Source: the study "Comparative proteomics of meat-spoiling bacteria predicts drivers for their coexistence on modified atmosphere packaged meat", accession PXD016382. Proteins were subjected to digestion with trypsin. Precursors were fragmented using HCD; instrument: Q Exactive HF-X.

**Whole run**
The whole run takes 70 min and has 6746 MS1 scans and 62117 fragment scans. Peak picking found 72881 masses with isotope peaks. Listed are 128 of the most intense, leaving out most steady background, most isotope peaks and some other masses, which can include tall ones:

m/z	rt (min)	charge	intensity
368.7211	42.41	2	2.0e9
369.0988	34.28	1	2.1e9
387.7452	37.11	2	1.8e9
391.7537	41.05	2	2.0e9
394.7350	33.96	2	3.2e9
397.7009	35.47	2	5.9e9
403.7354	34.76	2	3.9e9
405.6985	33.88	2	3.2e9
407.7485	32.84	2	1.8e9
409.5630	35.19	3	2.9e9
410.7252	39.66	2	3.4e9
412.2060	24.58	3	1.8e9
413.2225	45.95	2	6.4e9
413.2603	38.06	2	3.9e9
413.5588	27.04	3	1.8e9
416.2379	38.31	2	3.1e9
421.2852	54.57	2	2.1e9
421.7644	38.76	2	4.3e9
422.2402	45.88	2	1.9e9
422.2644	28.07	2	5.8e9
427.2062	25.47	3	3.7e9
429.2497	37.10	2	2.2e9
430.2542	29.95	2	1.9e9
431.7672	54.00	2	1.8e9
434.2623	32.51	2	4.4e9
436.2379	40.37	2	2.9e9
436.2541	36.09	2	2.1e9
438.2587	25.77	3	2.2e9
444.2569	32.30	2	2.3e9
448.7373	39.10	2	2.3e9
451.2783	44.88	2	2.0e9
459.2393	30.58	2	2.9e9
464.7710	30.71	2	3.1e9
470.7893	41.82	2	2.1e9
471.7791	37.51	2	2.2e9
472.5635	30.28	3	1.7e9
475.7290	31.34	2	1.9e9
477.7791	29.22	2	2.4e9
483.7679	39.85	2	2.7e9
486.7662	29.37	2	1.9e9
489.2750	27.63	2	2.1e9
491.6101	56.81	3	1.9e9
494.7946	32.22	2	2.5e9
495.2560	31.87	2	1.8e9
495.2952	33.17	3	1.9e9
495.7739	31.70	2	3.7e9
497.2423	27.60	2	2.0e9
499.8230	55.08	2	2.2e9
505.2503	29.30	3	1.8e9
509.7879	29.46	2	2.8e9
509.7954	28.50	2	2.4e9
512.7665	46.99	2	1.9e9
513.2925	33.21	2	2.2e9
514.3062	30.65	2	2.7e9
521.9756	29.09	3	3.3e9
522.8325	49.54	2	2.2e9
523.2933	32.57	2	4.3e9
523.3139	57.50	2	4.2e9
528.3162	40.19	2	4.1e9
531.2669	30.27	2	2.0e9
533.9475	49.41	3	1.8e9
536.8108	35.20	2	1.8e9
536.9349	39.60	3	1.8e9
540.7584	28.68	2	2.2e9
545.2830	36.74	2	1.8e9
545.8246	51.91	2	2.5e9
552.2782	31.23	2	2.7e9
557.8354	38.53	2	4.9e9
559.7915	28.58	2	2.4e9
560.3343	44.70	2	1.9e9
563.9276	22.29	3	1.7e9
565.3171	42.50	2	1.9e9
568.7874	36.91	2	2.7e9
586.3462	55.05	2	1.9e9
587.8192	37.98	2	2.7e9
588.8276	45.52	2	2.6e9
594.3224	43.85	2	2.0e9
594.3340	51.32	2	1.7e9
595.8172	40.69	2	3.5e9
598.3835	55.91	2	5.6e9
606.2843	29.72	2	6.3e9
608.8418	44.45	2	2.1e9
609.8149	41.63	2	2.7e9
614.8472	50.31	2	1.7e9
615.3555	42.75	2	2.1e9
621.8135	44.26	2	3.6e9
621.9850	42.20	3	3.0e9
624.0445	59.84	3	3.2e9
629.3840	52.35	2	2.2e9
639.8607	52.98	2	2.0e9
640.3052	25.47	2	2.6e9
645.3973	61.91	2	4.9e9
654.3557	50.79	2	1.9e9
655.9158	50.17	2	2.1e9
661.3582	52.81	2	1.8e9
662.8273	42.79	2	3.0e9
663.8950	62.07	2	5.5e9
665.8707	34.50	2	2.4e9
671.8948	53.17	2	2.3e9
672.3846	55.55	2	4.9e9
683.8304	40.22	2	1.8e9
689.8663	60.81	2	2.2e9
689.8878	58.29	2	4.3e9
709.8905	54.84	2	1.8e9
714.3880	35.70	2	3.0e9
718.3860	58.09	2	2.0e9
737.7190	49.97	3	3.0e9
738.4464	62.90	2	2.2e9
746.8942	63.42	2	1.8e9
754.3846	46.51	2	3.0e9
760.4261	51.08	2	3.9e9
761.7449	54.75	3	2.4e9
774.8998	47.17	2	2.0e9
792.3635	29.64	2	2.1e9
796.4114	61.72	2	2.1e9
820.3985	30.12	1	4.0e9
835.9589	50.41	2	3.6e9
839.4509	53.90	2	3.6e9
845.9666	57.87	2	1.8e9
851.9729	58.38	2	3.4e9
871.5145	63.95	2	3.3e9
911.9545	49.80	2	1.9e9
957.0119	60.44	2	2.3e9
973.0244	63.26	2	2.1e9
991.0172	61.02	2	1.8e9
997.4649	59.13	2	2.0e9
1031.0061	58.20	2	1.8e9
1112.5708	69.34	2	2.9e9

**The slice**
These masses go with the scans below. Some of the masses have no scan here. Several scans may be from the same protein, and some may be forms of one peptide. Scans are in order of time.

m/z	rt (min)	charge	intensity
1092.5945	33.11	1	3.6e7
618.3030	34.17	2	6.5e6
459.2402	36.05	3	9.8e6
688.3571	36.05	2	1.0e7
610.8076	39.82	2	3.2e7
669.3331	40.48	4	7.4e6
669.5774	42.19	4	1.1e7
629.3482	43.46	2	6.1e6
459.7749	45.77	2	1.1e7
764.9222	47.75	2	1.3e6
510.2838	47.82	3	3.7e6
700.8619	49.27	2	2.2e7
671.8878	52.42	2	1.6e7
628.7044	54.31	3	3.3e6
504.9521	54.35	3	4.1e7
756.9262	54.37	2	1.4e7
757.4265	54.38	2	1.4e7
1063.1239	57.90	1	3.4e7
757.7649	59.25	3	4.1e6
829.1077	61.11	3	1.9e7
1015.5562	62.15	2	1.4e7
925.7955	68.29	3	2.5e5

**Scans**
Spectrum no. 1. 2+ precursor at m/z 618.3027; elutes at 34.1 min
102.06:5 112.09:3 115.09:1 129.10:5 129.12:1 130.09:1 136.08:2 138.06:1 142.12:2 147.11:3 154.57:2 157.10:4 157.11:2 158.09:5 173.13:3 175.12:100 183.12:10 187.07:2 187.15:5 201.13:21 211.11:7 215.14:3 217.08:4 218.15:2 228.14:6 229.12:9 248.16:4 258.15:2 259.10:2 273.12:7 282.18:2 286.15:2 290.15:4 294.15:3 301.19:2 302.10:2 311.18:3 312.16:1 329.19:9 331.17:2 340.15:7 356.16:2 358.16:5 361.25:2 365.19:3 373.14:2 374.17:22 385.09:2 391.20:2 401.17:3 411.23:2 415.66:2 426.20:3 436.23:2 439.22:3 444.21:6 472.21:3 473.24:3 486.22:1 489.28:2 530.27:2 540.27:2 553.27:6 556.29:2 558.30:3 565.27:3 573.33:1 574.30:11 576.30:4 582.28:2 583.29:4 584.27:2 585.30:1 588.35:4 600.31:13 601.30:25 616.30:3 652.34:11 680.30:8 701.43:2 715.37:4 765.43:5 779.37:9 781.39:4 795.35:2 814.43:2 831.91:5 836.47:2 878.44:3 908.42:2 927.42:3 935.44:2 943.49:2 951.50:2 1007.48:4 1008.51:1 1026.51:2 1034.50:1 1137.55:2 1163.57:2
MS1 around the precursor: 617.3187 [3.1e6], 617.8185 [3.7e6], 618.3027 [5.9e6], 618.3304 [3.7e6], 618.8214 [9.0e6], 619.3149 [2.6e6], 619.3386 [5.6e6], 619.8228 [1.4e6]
Peak annotations: 147.11: y(1), 294.15: y(2), 365.19: y(3), 436.23: y(4), 565.27: y(5), 680.30: y(6), 779.37: y(7), 878.44: y(8), 1007.48: y(9), 229.12: b(2), 358.16: b(3), 129.10: y(1)-H2O, 130.09: y(1)-NH3, 301.19: y(3)-CH4SO, 616.30: y(6)-CH4SO, 715.37: y(7)-CH4SO, 943.49: y(9)-CH4SO, 211.11: b(2)-H2O, 340.15: b(3)-H2O, 439.22: b(4)-H2O, 102.06: a(1), 201.13: a(2)
Putative peptide: EVEVVDEAAM[Oxidation]K
Confidence: 0.99
Looks chimeric with: VGEDAIVSTM[Oxidation]AK [z=2] - 157.10: b(2), 218.15: y(2), 286.15: b(3), 401.17: b(4), 472.21: b(5), 553.27: y(5), 585.30: b(6), 652.34: y(6), 765.43: y(7), 836.47: y(8), 951.50: y(9), 1137.55: y(11)

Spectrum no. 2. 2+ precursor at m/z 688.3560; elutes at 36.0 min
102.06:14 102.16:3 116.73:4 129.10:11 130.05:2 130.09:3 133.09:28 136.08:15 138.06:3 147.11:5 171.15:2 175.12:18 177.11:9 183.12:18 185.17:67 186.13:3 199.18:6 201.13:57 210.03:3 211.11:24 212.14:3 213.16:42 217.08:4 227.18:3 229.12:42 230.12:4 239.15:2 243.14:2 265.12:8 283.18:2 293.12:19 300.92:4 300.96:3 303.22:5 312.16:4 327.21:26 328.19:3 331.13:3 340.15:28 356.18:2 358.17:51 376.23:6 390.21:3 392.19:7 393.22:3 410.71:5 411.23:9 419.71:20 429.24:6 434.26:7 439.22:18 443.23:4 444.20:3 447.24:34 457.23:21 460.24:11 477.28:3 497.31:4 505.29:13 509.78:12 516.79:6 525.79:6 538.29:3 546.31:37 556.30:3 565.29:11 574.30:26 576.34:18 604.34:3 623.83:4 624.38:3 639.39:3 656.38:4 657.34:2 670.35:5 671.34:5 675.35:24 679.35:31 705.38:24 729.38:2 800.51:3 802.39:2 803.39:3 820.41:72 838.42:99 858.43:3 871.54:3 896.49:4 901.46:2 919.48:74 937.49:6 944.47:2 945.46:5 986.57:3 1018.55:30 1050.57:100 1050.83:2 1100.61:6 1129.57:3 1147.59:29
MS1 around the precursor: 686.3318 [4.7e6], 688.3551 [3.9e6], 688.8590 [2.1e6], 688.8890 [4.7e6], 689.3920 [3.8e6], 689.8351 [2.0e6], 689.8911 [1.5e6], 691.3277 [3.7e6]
Relative to scan 1, this peptide measures about 140.11 Da heavier. Shared peaks include scan 1's b(2) and b(3). Shifted by that mass: scan 1's y(2) to 434.26 (y(3) here), y(4) to 576.34 (y(5) here), y(5) to 705.38 (y(6) here), y(6) to 820.41 (y(7) here), y(7) to 919.48 (y(8) here).
Peak annotations: 175.12: y(1), 303.22: y(2), 434.26: y(3), 576.34: y(5), 705.38: y(6), 820.41: y(7), 410.71: y(7)^2, 919.48: y(8), 460.24: y(8)^2, 1018.55: y(9), 509.78: y(9)^2, 1147.59: y(10), 574.30: y(10)^2, 623.83: y(11)^2, 229.12: b(2), 358.17: b(3), 457.23: b(4), 556.30: b(5), 671.34: b(6), 802.39: y(7)-H2O, 803.39: y(7)-NH3, 901.46: y(8)-H2O, 1129.57: y(10)-H2O, 565.29: y(10)-H2O^2, 211.11: b(2)-H2O, 340.15: b(3)-H2O, 439.22: b(4)-H2O, 538.29: b(5)-H2O, 102.06: a(1), 201.13: a(2), 429.24: a(4), 679.35: p-H2O^2, 328.19: internal-VEV
Putative peptide: EVEVVDEAAMKR
Confidence: 0.99

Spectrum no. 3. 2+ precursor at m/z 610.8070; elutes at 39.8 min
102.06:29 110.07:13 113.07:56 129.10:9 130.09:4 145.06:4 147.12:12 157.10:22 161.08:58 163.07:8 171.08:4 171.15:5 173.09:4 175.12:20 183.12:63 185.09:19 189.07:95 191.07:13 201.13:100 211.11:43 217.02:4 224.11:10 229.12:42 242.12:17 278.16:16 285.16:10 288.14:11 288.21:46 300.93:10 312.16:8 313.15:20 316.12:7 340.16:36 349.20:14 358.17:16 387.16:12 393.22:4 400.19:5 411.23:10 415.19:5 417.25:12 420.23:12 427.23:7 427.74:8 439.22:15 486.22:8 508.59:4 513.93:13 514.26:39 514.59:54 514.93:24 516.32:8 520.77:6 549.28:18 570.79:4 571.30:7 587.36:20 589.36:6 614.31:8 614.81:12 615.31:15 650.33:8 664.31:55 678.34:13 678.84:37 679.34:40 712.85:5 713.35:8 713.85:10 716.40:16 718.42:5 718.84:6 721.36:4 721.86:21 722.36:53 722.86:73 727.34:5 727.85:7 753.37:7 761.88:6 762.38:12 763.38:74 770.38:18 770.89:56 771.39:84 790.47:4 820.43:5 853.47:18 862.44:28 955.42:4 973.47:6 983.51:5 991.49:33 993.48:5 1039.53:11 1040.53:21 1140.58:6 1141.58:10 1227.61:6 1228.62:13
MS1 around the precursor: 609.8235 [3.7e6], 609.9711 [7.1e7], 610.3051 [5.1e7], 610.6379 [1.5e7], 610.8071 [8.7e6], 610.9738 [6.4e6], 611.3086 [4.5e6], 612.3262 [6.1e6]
Peak annotations: 147.12: y(1), 278.16: y(2), 349.20: y(3), 420.23: y(4), 549.28: y(5), 664.31: y(6), 763.38: y(7), 862.44: y(8), 991.49: y(9), 229.12: b(2), 358.17: b(3), 129.10: y(1)-H2O, 130.09: y(1)-NH3, 973.47: y(9)-H2O, 211.11: b(2)-H2O, 340.16: b(3)-H2O, 439.22: b(4)-H2O, 102.06: a(1), 201.13: a(2), 316.12: internal-DEA, 387.16: internal-DEAA, 415.19: internal-VDEA
Putative peptide: EVEVVDEAAMK at M+1
Confidence: 0.99

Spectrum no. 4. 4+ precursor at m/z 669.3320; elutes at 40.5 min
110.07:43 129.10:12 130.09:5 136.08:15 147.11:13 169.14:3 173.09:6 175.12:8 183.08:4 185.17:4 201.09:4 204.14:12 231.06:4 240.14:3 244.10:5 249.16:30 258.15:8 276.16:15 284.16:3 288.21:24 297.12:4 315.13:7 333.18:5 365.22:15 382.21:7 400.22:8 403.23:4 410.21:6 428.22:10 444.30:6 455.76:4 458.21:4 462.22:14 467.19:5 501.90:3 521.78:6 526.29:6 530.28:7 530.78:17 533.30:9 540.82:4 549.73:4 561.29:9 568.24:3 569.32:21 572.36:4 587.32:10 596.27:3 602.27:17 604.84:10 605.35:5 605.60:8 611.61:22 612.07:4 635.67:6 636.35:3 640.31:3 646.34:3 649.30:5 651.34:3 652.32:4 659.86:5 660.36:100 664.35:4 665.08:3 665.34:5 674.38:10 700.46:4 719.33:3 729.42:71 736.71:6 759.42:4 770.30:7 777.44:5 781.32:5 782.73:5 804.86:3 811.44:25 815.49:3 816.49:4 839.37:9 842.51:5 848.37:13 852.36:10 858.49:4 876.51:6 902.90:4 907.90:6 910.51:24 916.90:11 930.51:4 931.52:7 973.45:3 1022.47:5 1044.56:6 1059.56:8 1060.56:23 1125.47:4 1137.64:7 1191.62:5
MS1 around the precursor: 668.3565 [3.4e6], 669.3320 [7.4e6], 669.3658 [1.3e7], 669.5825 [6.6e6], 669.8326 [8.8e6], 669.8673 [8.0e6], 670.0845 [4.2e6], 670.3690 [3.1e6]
Peak annotations: 147.11: y(1), 204.14: y(2), 333.18: y(3), 533.30: y(5), 729.42: y(7), 365.22: y(7)^2, 842.51: y(8), 526.29: y(15)^3, 635.67: y(18)^3, 736.71: y(21)^3, 231.06: b(2), 467.19: b(4), 568.24: b(5), 770.30: b(7), 549.73: b(10)^2, 719.33: b(13)^2, 804.86: b(15)^2, 848.37: b(16)^2, 916.90: b(17)^2, 611.61: b(17)^3, 973.45: b(18)^2, 649.30: b(18)^3, 129.10: y(1)-H2O, 130.09: y(1)-NH3, 258.15: y(5)-H2O^2, 839.37: b(16)-H2O^2, 907.90: b(17)-H2O^2, 665.08: p-NH3^4, 284.16: internal-PVS, 110.07: immonium H
Putative peptide: DDVHTSDGRDPELNGSHIPVSIEGK
Confidence: 0.99
Looks chimeric with: GADAGLAFDGDGDR [z=2] - 175.12: y(1), 244.10: b(3), 315.13: b(4), 781.32: y(7), 852.36: y(8), 1022.47: y(10)

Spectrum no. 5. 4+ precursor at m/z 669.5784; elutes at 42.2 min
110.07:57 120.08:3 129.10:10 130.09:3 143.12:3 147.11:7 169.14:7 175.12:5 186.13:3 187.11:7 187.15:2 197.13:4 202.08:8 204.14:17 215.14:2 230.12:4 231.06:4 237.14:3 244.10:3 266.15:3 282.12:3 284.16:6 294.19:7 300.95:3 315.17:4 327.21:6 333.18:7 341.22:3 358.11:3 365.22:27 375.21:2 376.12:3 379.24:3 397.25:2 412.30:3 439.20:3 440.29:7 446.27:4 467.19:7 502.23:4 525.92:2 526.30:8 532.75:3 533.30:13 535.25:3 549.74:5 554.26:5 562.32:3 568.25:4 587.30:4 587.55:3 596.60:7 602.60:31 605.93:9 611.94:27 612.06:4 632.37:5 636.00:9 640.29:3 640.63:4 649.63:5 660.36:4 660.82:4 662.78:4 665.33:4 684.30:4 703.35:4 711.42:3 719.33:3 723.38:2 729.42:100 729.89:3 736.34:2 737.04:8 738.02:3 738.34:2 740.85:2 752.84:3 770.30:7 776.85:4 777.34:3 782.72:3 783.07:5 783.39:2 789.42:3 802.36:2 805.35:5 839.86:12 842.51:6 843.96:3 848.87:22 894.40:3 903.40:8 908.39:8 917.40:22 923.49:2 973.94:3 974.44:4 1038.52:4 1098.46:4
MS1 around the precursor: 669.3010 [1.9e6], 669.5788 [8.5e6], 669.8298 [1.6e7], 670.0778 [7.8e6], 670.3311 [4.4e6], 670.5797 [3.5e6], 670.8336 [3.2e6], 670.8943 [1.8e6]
Compared with scan 4, this peptide measures about 0.99 Da heavier. The peaks in common include scan 4's b(13)^2, y(1), y(2), y(3), y(5), y(7), y(7)^2 and y(8). Moved by the same mass, divided by the ion's charge: scan 4's b(15)^2 to 805.35, b(16)^2 to 848.87, b(17)^2 to 917.40, b(17)^3 to 611.94, b(18)^2 to 973.94.
Peak annotations: 147.11: y(1), 204.14: y(2), 333.18: y(3), 446.27: y(4), 533.30: y(5), 632.37: y(6), 729.42: y(7), 365.22: y(7)^2, 842.51: y(8), 562.32: y(11)^2, 375.21: y(11)^3, 789.42: y(15)^2, 636.00: y(18)^3, 703.35: y(20)^3, 737.04: y(21)^3, 782.72: y(22)^3, 587.30: y(22)^4, 612.06: y(23)^4, 231.06: b(2), 467.19: b(4), 568.25: b(5), 770.30: b(7), 1098.46: b(10), 549.74: b(10)^2, 662.78: b(12)^2, 719.33: b(13)^2, 776.85: b(14)^2, 805.35: b(15)^2, 848.87: b(16)^2, 917.40: b(17)^2, 611.94: b(17)^3, 973.94: b(18)^2, 649.63: b(18)^3, 129.10: y(1)-H2O, 130.09: y(1)-NH3, 186.13: y(2)-H2O, 187.11: y(2)-NH3, 315.17: y(3)-H2O, 711.42: y(7)-H2O, 839.86: b(16)-H2O^2, 908.39: b(17)-H2O^2, 439.20: a(4), 665.33: p-NH3^4, 169.14: internal-PV-CO, 197.13: internal-PV, 237.14: internal-VH, 266.15: internal-PVS-H2O, 282.12: internal-GSH, 284.16: internal-PVS, 397.25: internal-IPVS, 110.07: immonium H, 587.55: y(22)^4 isotope, 974.44: b(18)^2 isotope
Putative peptide: DDVHTSDGRDPELN[Deamidated]GSHIPVSIEGK
Confidence: 0.98

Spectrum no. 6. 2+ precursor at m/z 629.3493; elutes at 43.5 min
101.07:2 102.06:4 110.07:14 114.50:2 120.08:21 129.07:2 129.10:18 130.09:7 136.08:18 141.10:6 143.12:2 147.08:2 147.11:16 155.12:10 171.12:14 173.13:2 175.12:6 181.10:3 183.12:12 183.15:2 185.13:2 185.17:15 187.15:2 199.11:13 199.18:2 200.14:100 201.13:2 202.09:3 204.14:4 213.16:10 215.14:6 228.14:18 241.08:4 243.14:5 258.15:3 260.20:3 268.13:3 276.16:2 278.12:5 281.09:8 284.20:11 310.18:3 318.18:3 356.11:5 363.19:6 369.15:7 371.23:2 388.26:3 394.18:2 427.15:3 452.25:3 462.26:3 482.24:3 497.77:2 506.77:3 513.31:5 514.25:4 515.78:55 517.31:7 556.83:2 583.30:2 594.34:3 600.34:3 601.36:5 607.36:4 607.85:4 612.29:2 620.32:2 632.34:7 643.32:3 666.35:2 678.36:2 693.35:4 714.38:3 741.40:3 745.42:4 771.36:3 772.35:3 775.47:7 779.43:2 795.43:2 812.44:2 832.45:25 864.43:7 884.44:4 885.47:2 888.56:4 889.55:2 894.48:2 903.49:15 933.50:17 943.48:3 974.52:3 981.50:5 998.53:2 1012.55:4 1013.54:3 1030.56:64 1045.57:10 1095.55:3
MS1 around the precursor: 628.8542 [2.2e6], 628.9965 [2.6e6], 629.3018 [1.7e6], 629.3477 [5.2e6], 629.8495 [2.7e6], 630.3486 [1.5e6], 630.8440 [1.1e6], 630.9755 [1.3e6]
Peak annotations: 147.11: y(1), 260.20: y(2), 388.26: y(3), 517.31: y(4), 632.34: y(5), 745.42: y(6), 832.45: y(7), 933.50: y(8), 1030.56: y(9), 515.78: y(9)^2, 228.14: b(2), 129.10: y(1)-H2O, 130.09: y(1)-NH3, 371.23: y(3)-NH3, 1012.55: y(9)-H2O, 1013.54: y(9)-NH3, 506.77: y(9)-H2O^2, 200.14: a(2), 171.12: internal-PT-CO, 173.13: internal-SL-CO, 181.10: internal-PT-H2O, 183.12: internal-SL-H2O, 199.11: internal-PT, 201.13: internal-SL, 101.07: immonium Q, 102.06: immonium E
Putative peptide: NIPTSLDEQIK
Confidence: 0.99

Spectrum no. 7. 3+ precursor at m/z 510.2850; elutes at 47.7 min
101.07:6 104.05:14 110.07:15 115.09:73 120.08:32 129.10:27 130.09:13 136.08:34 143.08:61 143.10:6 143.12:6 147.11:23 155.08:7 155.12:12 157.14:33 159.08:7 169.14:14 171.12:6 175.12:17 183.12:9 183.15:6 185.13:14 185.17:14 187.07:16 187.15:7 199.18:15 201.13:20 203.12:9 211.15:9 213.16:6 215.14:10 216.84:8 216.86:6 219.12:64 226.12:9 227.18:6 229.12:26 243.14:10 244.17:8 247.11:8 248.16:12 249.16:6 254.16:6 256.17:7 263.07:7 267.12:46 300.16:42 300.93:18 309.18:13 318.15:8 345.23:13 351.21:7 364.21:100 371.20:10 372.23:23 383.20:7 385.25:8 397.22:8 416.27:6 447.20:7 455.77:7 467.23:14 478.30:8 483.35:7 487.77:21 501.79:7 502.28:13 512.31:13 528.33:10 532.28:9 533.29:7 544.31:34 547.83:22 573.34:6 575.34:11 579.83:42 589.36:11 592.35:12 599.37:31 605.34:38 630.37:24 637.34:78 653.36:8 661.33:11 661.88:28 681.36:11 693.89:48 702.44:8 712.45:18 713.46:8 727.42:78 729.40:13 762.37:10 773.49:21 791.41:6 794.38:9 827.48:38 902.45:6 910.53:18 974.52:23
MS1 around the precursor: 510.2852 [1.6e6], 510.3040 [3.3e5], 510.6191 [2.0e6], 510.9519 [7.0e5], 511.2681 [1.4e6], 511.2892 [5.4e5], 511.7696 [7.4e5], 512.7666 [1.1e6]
Peak annotations: 147.11: y(1), 372.23: y(3), 528.33: y(4), 599.37: y(5), 827.48: y(7), 974.52: y(8), 487.77: y(8)^2, 544.31: y(9)^2, 579.83: y(10)^2, 637.34: y(11)^2, 693.89: y(12)^2, 729.40: y(13)^2, 143.08: b(2), 256.17: b(3), 371.20: b(4), 129.10: y(1)-H2O, 130.09: y(1)-NH3, 910.53: y(8)-CH4SO, 455.77: y(8)-CH4SO^2, 512.31: y(9)-CH4SO^2, 547.83: y(10)-CH4SO^2, 605.34: y(11)-CH4SO^2, 661.88: y(12)-CH4SO^2, 115.09: a(2), 300.16: internal-ALD, 447.20: internal-DALM[Oxidation], 101.07: immonium Q, 104.05: immonium M
Putative peptide: AALDALM[Oxidation]DIARPQK
Confidence: 0.99
Looks chimeric with: MGHITILTEDIER [z=3] - 175.12: y(1), 532.28: y(4), 653.36: b(6), 661.33: y(5), 762.37: y(6)

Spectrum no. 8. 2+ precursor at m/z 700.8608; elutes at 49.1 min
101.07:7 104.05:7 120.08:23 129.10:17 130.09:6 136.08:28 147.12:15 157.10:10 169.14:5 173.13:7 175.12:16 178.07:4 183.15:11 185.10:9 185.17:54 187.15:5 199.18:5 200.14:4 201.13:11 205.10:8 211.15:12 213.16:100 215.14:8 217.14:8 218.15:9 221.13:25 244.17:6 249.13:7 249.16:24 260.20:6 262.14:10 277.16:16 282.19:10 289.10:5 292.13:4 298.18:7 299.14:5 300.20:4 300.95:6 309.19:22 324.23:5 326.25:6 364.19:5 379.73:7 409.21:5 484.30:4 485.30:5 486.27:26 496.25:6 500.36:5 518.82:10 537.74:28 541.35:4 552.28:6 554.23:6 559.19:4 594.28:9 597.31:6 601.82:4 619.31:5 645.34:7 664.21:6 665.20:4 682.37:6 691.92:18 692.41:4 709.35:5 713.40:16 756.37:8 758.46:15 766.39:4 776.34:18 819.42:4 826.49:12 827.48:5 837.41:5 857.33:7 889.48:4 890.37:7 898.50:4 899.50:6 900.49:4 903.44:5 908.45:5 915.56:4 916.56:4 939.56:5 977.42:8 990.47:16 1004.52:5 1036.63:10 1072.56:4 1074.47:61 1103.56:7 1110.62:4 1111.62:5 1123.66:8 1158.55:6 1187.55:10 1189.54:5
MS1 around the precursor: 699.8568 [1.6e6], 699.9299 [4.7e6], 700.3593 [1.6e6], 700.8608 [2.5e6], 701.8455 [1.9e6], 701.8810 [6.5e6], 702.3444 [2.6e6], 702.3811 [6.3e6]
Peak annotations: none made
Putative peptide: unidentified

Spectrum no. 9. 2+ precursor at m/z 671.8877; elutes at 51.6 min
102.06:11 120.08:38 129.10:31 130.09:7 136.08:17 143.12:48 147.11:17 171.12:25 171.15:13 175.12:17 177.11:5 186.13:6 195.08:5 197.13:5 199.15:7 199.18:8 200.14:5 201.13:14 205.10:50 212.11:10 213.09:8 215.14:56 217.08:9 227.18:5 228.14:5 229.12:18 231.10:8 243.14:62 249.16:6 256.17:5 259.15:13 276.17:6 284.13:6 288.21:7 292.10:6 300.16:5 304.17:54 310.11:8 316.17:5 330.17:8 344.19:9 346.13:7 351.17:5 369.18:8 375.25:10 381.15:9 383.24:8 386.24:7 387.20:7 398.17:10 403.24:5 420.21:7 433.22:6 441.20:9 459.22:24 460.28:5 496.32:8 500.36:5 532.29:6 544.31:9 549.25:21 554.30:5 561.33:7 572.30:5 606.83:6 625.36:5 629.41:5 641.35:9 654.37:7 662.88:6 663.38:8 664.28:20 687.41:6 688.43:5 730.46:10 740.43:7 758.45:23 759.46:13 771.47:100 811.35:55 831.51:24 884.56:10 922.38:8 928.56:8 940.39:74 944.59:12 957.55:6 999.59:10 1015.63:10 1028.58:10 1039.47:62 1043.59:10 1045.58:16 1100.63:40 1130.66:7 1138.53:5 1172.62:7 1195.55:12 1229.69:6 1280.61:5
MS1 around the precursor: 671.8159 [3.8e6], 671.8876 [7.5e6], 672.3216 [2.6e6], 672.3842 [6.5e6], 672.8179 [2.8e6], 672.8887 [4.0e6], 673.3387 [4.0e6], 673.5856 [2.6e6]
Peak annotations: 147.11: y(1), 460.28: y(4), 561.33: y(5), 771.47: y(7), 386.24: y(7)^2, 884.56: y(8), 999.59: y(9), 1100.63: y(10), 1229.69: y(11), 243.14: b(2), 344.19: b(3), 459.22: b(4), 572.30: b(5), 129.10: y(1)-H2O, 130.09: y(1)-NH3, 544.31: y(5)-NH3, 606.83: y(11)-NH3^2, 441.20: b(4)-H2O, 215.14: a(2), 662.88: p-H2O^2, 663.38: p-NH3^2, 330.17: internal-TDI, 346.13: internal-ETD, 383.24: internal-PLTA, 496.32: internal-PLTAI, 625.36: internal-PLTAIE, 102.06: immonium E
Putative peptide: IETDIPLTAIEK
Confidence: 0.99
Looks chimeric with: FGVVEFDENMR [z=2] - 175.12: y(1), 205.10: b(2), 304.17: b(3), 403.24: b(4), 420.21: y(3), 532.29: b(5), 549.25: y(4), 664.28: y(5), 811.35: y(6), 940.39: y(7), 1039.47: y(8), 1195.55: y(10)

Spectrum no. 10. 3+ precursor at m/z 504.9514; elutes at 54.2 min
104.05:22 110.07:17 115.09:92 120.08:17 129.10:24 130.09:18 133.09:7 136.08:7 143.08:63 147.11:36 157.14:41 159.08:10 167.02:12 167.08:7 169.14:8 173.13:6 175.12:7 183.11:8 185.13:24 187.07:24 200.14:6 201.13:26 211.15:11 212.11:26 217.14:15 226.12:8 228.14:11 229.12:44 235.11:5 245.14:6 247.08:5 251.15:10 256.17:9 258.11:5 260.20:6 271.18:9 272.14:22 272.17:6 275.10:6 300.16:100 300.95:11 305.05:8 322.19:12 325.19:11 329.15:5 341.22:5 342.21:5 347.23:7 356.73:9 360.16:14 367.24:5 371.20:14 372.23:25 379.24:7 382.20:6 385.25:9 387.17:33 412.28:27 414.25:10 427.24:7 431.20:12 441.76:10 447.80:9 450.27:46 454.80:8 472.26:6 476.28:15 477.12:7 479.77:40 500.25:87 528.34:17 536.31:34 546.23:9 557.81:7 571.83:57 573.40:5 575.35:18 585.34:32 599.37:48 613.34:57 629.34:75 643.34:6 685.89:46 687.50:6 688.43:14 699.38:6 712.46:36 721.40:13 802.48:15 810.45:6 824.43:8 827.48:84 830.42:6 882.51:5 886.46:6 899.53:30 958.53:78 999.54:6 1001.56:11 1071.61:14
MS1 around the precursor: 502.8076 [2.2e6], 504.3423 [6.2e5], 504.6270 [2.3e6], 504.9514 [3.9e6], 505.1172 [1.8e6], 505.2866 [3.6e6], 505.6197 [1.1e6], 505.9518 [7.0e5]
Relative to scan 7, the neutral mass is about 16.00 Da lighter. Shared peaks include that scan's b(2), b(3), b(4), y(1), y(3), y(4), y(5) and y(7). Shifted by that mass, divided by the ion's charge: that scan's y(8) to 958.53, y(8)^2 to 479.77, y(9)^2 to 536.31, y(10)^2 to 571.83, y(11)^2 to 629.34.
Peak annotations: 147.11: y(1), 372.23: y(3), 528.34: y(4), 599.37: y(5), 712.46: y(6), 356.73: y(6)^2, 827.48: y(7), 414.25: y(7)^2, 958.53: y(8), 479.77: y(8)^2, 1071.61: y(9), 536.31: y(9)^2, 571.83: y(10)^2, 629.34: y(11)^2, 685.89: y(12)^2, 721.40: y(13)^2, 143.08: b(2), 256.17: b(3), 371.20: b(4), 129.10: y(1)-H2O, 130.09: y(1)-NH3, 810.45: y(7)-NH3, 115.09: a(2), 157.14: internal-AL-CO, 159.08: internal-DA-CO, 185.13: internal-AL, 187.07: internal-DA, 201.13: internal-LD-CO, 217.14: internal-LM-CO, 226.12: internal-PQ, 229.12: internal-LD, 245.14: internal-LM, 247.08: internal-MD, 300.16: internal-ALD, 360.16: internal-LMD, 431.20: internal-DALM, 104.05: immonium M
Putative peptide: AALDALMDIARPQK
Confidence: 0.99

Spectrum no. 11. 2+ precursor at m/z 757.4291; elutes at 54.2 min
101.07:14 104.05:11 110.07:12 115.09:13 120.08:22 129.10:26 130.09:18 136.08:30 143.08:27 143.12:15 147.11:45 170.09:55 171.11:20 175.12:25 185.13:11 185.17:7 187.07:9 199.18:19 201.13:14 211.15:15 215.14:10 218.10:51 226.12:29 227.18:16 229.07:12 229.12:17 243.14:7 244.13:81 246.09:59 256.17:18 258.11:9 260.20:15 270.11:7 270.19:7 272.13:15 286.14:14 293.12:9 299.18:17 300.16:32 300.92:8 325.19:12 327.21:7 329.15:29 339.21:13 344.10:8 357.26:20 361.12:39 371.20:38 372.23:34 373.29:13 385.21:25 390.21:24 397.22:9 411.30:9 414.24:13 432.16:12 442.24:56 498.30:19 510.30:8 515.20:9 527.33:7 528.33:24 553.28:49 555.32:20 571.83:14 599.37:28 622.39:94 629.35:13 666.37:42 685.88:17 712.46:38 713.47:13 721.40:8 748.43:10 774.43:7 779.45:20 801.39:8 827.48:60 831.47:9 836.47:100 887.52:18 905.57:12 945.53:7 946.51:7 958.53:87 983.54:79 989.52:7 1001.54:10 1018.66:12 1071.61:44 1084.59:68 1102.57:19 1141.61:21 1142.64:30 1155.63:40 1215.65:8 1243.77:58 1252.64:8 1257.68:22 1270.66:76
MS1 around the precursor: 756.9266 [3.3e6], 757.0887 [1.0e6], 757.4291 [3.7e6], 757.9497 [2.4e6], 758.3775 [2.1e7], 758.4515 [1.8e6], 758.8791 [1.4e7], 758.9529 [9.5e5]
Peak annotations: 147.11: y(1), 372.23: y(3), 528.33: y(4), 599.37: y(5), 712.46: y(6), 827.48: y(7), 958.53: y(8), 1071.61: y(9), 1142.64: y(10), 571.83: y(10)^2, 1257.68: y(11), 629.35: y(11)^2, 685.88: y(12)^2, 721.40: y(13)^2, 143.08: b(2), 256.17: b(3), 371.20: b(4), 442.24: b(5), 555.32: b(6), 801.39: b(8), 1141.61: b(11), 129.10: y(1)-H2O, 130.09: y(1)-NH3, 115.09: a(2), 414.24: a(5), 300.16: internal-ALD, 101.07: immonium Q, 104.05: immonium M
Putative peptide: AALDALMDIARPQK at M+1
Confidence: 0.99

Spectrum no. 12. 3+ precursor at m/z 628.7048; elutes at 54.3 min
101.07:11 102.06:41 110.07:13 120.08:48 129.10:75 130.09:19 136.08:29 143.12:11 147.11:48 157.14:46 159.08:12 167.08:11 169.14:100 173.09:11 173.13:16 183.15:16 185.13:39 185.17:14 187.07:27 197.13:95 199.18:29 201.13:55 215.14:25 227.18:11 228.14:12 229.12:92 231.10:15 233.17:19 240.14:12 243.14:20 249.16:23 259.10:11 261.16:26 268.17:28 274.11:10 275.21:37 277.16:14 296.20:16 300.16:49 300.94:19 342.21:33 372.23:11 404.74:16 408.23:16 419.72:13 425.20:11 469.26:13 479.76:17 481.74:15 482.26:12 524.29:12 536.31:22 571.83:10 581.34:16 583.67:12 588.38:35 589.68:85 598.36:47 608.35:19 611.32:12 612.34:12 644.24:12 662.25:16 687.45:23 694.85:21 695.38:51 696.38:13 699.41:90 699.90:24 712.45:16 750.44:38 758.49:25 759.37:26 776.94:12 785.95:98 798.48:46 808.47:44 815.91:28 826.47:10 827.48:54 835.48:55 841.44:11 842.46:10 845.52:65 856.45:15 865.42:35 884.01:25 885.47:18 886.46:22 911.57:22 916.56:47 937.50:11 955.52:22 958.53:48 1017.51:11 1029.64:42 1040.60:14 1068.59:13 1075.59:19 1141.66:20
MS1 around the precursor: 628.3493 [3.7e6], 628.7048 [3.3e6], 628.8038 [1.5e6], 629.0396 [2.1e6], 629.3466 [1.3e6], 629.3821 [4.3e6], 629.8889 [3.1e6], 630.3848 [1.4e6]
Peak annotations: 147.11: y(1), 372.23: y(3), 712.45: y(6), 827.48: y(7), 958.53: y(8), 479.76: y(8)^2, 536.31: y(9)^2, 571.83: y(10)^2, 215.14: b(2), 129.10: y(1)-H2O, 130.09: y(1)-NH3, 197.13: b(2)-H2O, 101.07: immonium Q
Putative peptide: TIRAALDALMDIARPQK at M+1
Confidence: 0.90

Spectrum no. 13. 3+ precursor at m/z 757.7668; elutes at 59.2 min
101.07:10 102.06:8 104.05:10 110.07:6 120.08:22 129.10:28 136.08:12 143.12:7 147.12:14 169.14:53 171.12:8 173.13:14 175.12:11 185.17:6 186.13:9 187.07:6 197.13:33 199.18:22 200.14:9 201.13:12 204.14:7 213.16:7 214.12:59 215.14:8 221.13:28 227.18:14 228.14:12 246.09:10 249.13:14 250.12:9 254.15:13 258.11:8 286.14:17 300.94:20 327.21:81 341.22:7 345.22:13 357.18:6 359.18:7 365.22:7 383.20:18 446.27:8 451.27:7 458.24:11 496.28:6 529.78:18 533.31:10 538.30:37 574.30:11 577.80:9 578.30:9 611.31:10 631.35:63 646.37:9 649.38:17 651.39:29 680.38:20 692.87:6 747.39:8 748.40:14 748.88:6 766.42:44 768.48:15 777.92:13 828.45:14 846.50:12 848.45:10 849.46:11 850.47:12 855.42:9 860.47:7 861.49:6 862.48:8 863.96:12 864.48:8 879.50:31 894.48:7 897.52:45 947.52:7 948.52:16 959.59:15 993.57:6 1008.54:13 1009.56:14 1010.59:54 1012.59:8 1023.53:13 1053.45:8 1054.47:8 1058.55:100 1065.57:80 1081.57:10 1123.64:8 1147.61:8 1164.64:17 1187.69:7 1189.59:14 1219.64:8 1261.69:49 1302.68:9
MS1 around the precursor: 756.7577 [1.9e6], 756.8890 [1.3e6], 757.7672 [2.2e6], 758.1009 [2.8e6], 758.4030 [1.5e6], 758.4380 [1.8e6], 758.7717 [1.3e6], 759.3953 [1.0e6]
Peak annotations: 175.12: y(1), 451.27: y(3), 538.30: y(4), 651.39: y(5), 766.42: y(6), 879.50: y(7), 1065.57: y(9), 1164.64: y(10), 1261.69: y(11), 631.35: y(11)^2, 768.48: b(7), 897.52: b(8), 1010.59: b(9), 862.48: y(7)-NH3, 1147.61: y(10)-NH3, 993.57: b(9)-NH3, 254.15: internal-PVG, 286.14: internal-EGV, 383.20: internal-PVGE, 496.28: internal-PVGEL, 611.31: internal-PVGELD, 101.07: immonium Q, 102.06: immonium E, 136.08: immonium Y
Putative peptide: LKQLEGVEIPVGELDISLYR
Confidence: 0.99

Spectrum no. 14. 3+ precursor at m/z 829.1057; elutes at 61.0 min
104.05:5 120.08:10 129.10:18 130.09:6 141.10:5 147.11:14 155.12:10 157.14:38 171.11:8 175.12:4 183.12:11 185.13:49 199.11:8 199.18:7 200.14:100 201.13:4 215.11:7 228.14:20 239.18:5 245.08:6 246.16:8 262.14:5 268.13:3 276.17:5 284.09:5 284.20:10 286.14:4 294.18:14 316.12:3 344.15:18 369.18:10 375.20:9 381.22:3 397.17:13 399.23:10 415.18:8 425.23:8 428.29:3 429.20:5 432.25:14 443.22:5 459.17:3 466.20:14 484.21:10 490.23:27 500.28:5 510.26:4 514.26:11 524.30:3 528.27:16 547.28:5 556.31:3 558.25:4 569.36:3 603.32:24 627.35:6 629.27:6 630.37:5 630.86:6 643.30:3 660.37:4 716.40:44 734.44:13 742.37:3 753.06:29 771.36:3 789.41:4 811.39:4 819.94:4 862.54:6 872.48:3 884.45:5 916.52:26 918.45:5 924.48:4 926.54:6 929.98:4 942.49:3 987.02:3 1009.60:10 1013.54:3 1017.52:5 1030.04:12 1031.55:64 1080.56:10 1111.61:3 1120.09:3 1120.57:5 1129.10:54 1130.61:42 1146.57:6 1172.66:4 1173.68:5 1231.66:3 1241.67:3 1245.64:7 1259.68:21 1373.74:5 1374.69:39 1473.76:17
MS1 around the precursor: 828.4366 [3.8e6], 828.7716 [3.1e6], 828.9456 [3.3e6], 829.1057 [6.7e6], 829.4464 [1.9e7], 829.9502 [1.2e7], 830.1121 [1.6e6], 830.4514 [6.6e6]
Peak annotations: 147.11: y(1), 262.14: y(2), 432.25: y(4), 547.28: y(5), 660.37: y(6), 789.41: y(7), 918.45: y(8), 1017.52: y(9), 1146.57: y(10), 1245.64: y(11), 1373.74: y(12), 929.98: y(16)^2, 1030.04: y(18)^2, 1080.56: y(19)^2, 1129.10: y(20)^2, 753.06: y(20)^3, 228.14: b(2), 129.10: y(1)-H2O, 130.09: y(1)-NH3, 1120.09: y(20)-H2O^2, 1120.57: y(20)-NH3^2, 200.14: a(2), 268.13: internal-PTS-H2O, 286.14: internal-PTS, 399.23: internal-IPTS, 514.26: internal-PTSLD, 643.30: internal-PTSLDE
Putative peptide: NIPTSLDEQIKVEVEEIDGLDK at M+1
Confidence: 0.70
Other candidates: N[Deamidated]IPTSLDEQIKVEVEEIDGLDK, 0.15; none of these, 0.15

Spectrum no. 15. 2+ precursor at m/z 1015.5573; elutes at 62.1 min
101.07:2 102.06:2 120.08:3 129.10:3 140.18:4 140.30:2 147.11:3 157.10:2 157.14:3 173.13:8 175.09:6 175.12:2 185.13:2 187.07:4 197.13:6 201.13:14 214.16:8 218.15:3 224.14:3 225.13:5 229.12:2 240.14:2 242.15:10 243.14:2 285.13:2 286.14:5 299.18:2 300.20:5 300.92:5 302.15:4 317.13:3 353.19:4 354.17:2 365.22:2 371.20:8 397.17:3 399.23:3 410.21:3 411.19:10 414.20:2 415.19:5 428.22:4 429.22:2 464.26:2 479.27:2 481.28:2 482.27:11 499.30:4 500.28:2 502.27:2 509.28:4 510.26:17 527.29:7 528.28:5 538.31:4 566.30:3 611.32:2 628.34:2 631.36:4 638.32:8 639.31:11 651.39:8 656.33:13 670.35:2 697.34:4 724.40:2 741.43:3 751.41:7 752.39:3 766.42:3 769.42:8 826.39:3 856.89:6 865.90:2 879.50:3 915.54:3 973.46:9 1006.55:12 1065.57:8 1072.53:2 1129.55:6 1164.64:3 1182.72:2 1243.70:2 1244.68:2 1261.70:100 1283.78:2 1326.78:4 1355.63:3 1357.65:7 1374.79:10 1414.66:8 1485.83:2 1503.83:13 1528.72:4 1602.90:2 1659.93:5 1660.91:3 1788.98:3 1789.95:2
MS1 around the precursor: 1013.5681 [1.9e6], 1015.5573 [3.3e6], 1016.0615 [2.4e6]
Relative to scan 13, this peptide measures about 241.18 Da lighter. Shared peaks include that scan's y(4), y(5), y(6), y(7), y(9), y(10), y(11) and y(11)^2. Shifted by that mass: scan 13's b(7) to 527.29 (b(5) here), b(8) to 656.33 (b(6) here), b(9) to 769.42 (b(7) here).
Peak annotations: 175.12: y(1), 538.31: y(4), 651.39: y(5), 766.42: y(6), 879.50: y(7), 1065.57: y(9), 1164.64: y(10), 1261.70: y(11), 631.36: y(11)^2, 1374.79: y(12), 1503.83: y(13), 1602.90: y(14), 1659.93: y(15), 1788.98: y(16), 242.15: b(2), 371.20: b(3), 428.22: b(4), 527.29: b(5), 656.33: b(6), 769.42: b(7), 1243.70: y(11)-H2O, 1244.68: y(11)-NH3, 1485.83: y(13)-H2O, 224.14: b(2)-H2O, 225.13: b(2)-NH3, 353.19: b(3)-H2O, 354.17: b(3)-NH3, 410.21: b(4)-H2O, 411.19: b(4)-NH3, 509.28: b(5)-H2O, 510.26: b(5)-NH3, 638.32: b(6)-H2O, 639.31: b(6)-NH3, 751.41: b(7)-H2O, 752.39: b(7)-NH3, 101.07: a(1), 214.16: a(2), 499.30: a(5), 628.34: a(6), 741.43: a(7), 1006.55: p-H2O^2, 129.10: internal-GV-CO, 157.10: internal-GV, 187.07: internal-EG, 197.13: internal-PV, 229.12: internal-VE, 243.14: internal-LE, 286.14: internal-EGV, 399.23: internal-LEGV, 415.19: internal-EGVE, 102.06: immonium E
Putative peptide: QLEGVEIPVGELDISLYR
Confidence: 0.99
Looks chimeric with: TVVWNGPM[Oxidation]GVFEMSNFAK [z=2] - 147.11: y(1), 201.13: b(2), 218.15: y(2), 300.20: b(3), 365.22: y(3), 479.27: y(4), 566.30: y(5), 697.34: y(6), 826.39: y(7), 973.46: y(8), 1072.53: y(9), 1129.55: y(10)

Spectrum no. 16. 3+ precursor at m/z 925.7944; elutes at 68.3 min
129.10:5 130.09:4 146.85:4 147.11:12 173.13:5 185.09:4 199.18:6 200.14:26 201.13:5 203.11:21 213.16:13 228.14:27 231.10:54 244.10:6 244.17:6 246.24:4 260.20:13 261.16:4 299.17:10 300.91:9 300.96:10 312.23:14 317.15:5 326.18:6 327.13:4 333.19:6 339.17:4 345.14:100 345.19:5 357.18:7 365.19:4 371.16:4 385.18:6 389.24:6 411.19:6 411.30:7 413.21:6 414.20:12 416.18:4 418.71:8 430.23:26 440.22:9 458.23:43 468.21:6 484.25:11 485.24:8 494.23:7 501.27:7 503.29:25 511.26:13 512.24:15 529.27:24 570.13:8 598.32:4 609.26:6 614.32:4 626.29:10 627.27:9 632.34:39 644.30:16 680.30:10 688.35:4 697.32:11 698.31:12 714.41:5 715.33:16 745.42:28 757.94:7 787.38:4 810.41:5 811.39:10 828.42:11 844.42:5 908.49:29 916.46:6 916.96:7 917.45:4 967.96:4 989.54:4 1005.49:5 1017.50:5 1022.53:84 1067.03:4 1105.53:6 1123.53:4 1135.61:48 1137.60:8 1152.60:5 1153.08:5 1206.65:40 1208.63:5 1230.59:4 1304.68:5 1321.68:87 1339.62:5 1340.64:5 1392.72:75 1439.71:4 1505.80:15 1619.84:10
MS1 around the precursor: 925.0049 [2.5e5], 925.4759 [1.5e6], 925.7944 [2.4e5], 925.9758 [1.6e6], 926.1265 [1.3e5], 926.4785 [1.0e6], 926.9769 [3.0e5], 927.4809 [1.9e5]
Peak annotations: none made
Putative peptide: unidentified

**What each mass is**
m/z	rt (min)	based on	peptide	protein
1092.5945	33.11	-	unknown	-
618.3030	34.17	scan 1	EVEVVDEAAM[Oxidation]K	pyrR
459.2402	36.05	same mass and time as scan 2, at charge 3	EVEVVDEAAMKR	pyrR
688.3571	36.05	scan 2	EVEVVDEAAMKR	pyrR
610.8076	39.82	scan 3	EVEVVDEAAMK at M+1	pyrR
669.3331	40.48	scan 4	DDVHTSDGRDPELNGSHIPVSIEGK	pyrR
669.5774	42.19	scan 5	DDVHTSDGRDPELN[Deamidated]GSHIPVSIEGK	pyrR
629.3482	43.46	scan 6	NIPTSLDEQIK	pyrR
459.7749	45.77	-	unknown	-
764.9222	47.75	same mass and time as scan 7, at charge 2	AALDALM[Oxidation]DIARPQK	pyrR
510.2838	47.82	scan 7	AALDALM[Oxidation]DIARPQK	pyrR
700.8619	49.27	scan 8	unknown	-
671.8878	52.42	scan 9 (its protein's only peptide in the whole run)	IETDIPLTAIEK	Mga helix-turn-helix domain-containing protein (A0A7Z8D1X2) (rests on one peptide)
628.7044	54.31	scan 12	TIRAALDALMDIARPQK at M+1	pyrR
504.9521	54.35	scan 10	AALDALMDIARPQK	pyrR
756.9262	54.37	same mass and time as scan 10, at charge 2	AALDALMDIARPQK	pyrR
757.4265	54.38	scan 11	AALDALMDIARPQK at M+1	pyrR
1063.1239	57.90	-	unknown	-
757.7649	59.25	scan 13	LKQLEGVEIPVGELDISLYR	pyrR
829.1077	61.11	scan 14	NIPTSLDEQIKVEVEEIDGLDK at M+1 (uncertain)	pyrR
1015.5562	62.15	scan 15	QLEGVEIPVGELDISLYR	pyrR
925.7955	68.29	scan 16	unknown	-

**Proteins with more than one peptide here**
- Scans 1, 2, 3, 4, 5, 6, 7, 10, 11, 12, 13, 14 and 15: 9 peptides of Bifunctional protein PyrR (pyrR, A0A4R9CFH5). These scans cover residues 7-18, 57-101, 115-131 and 155-176 of its 183 residues.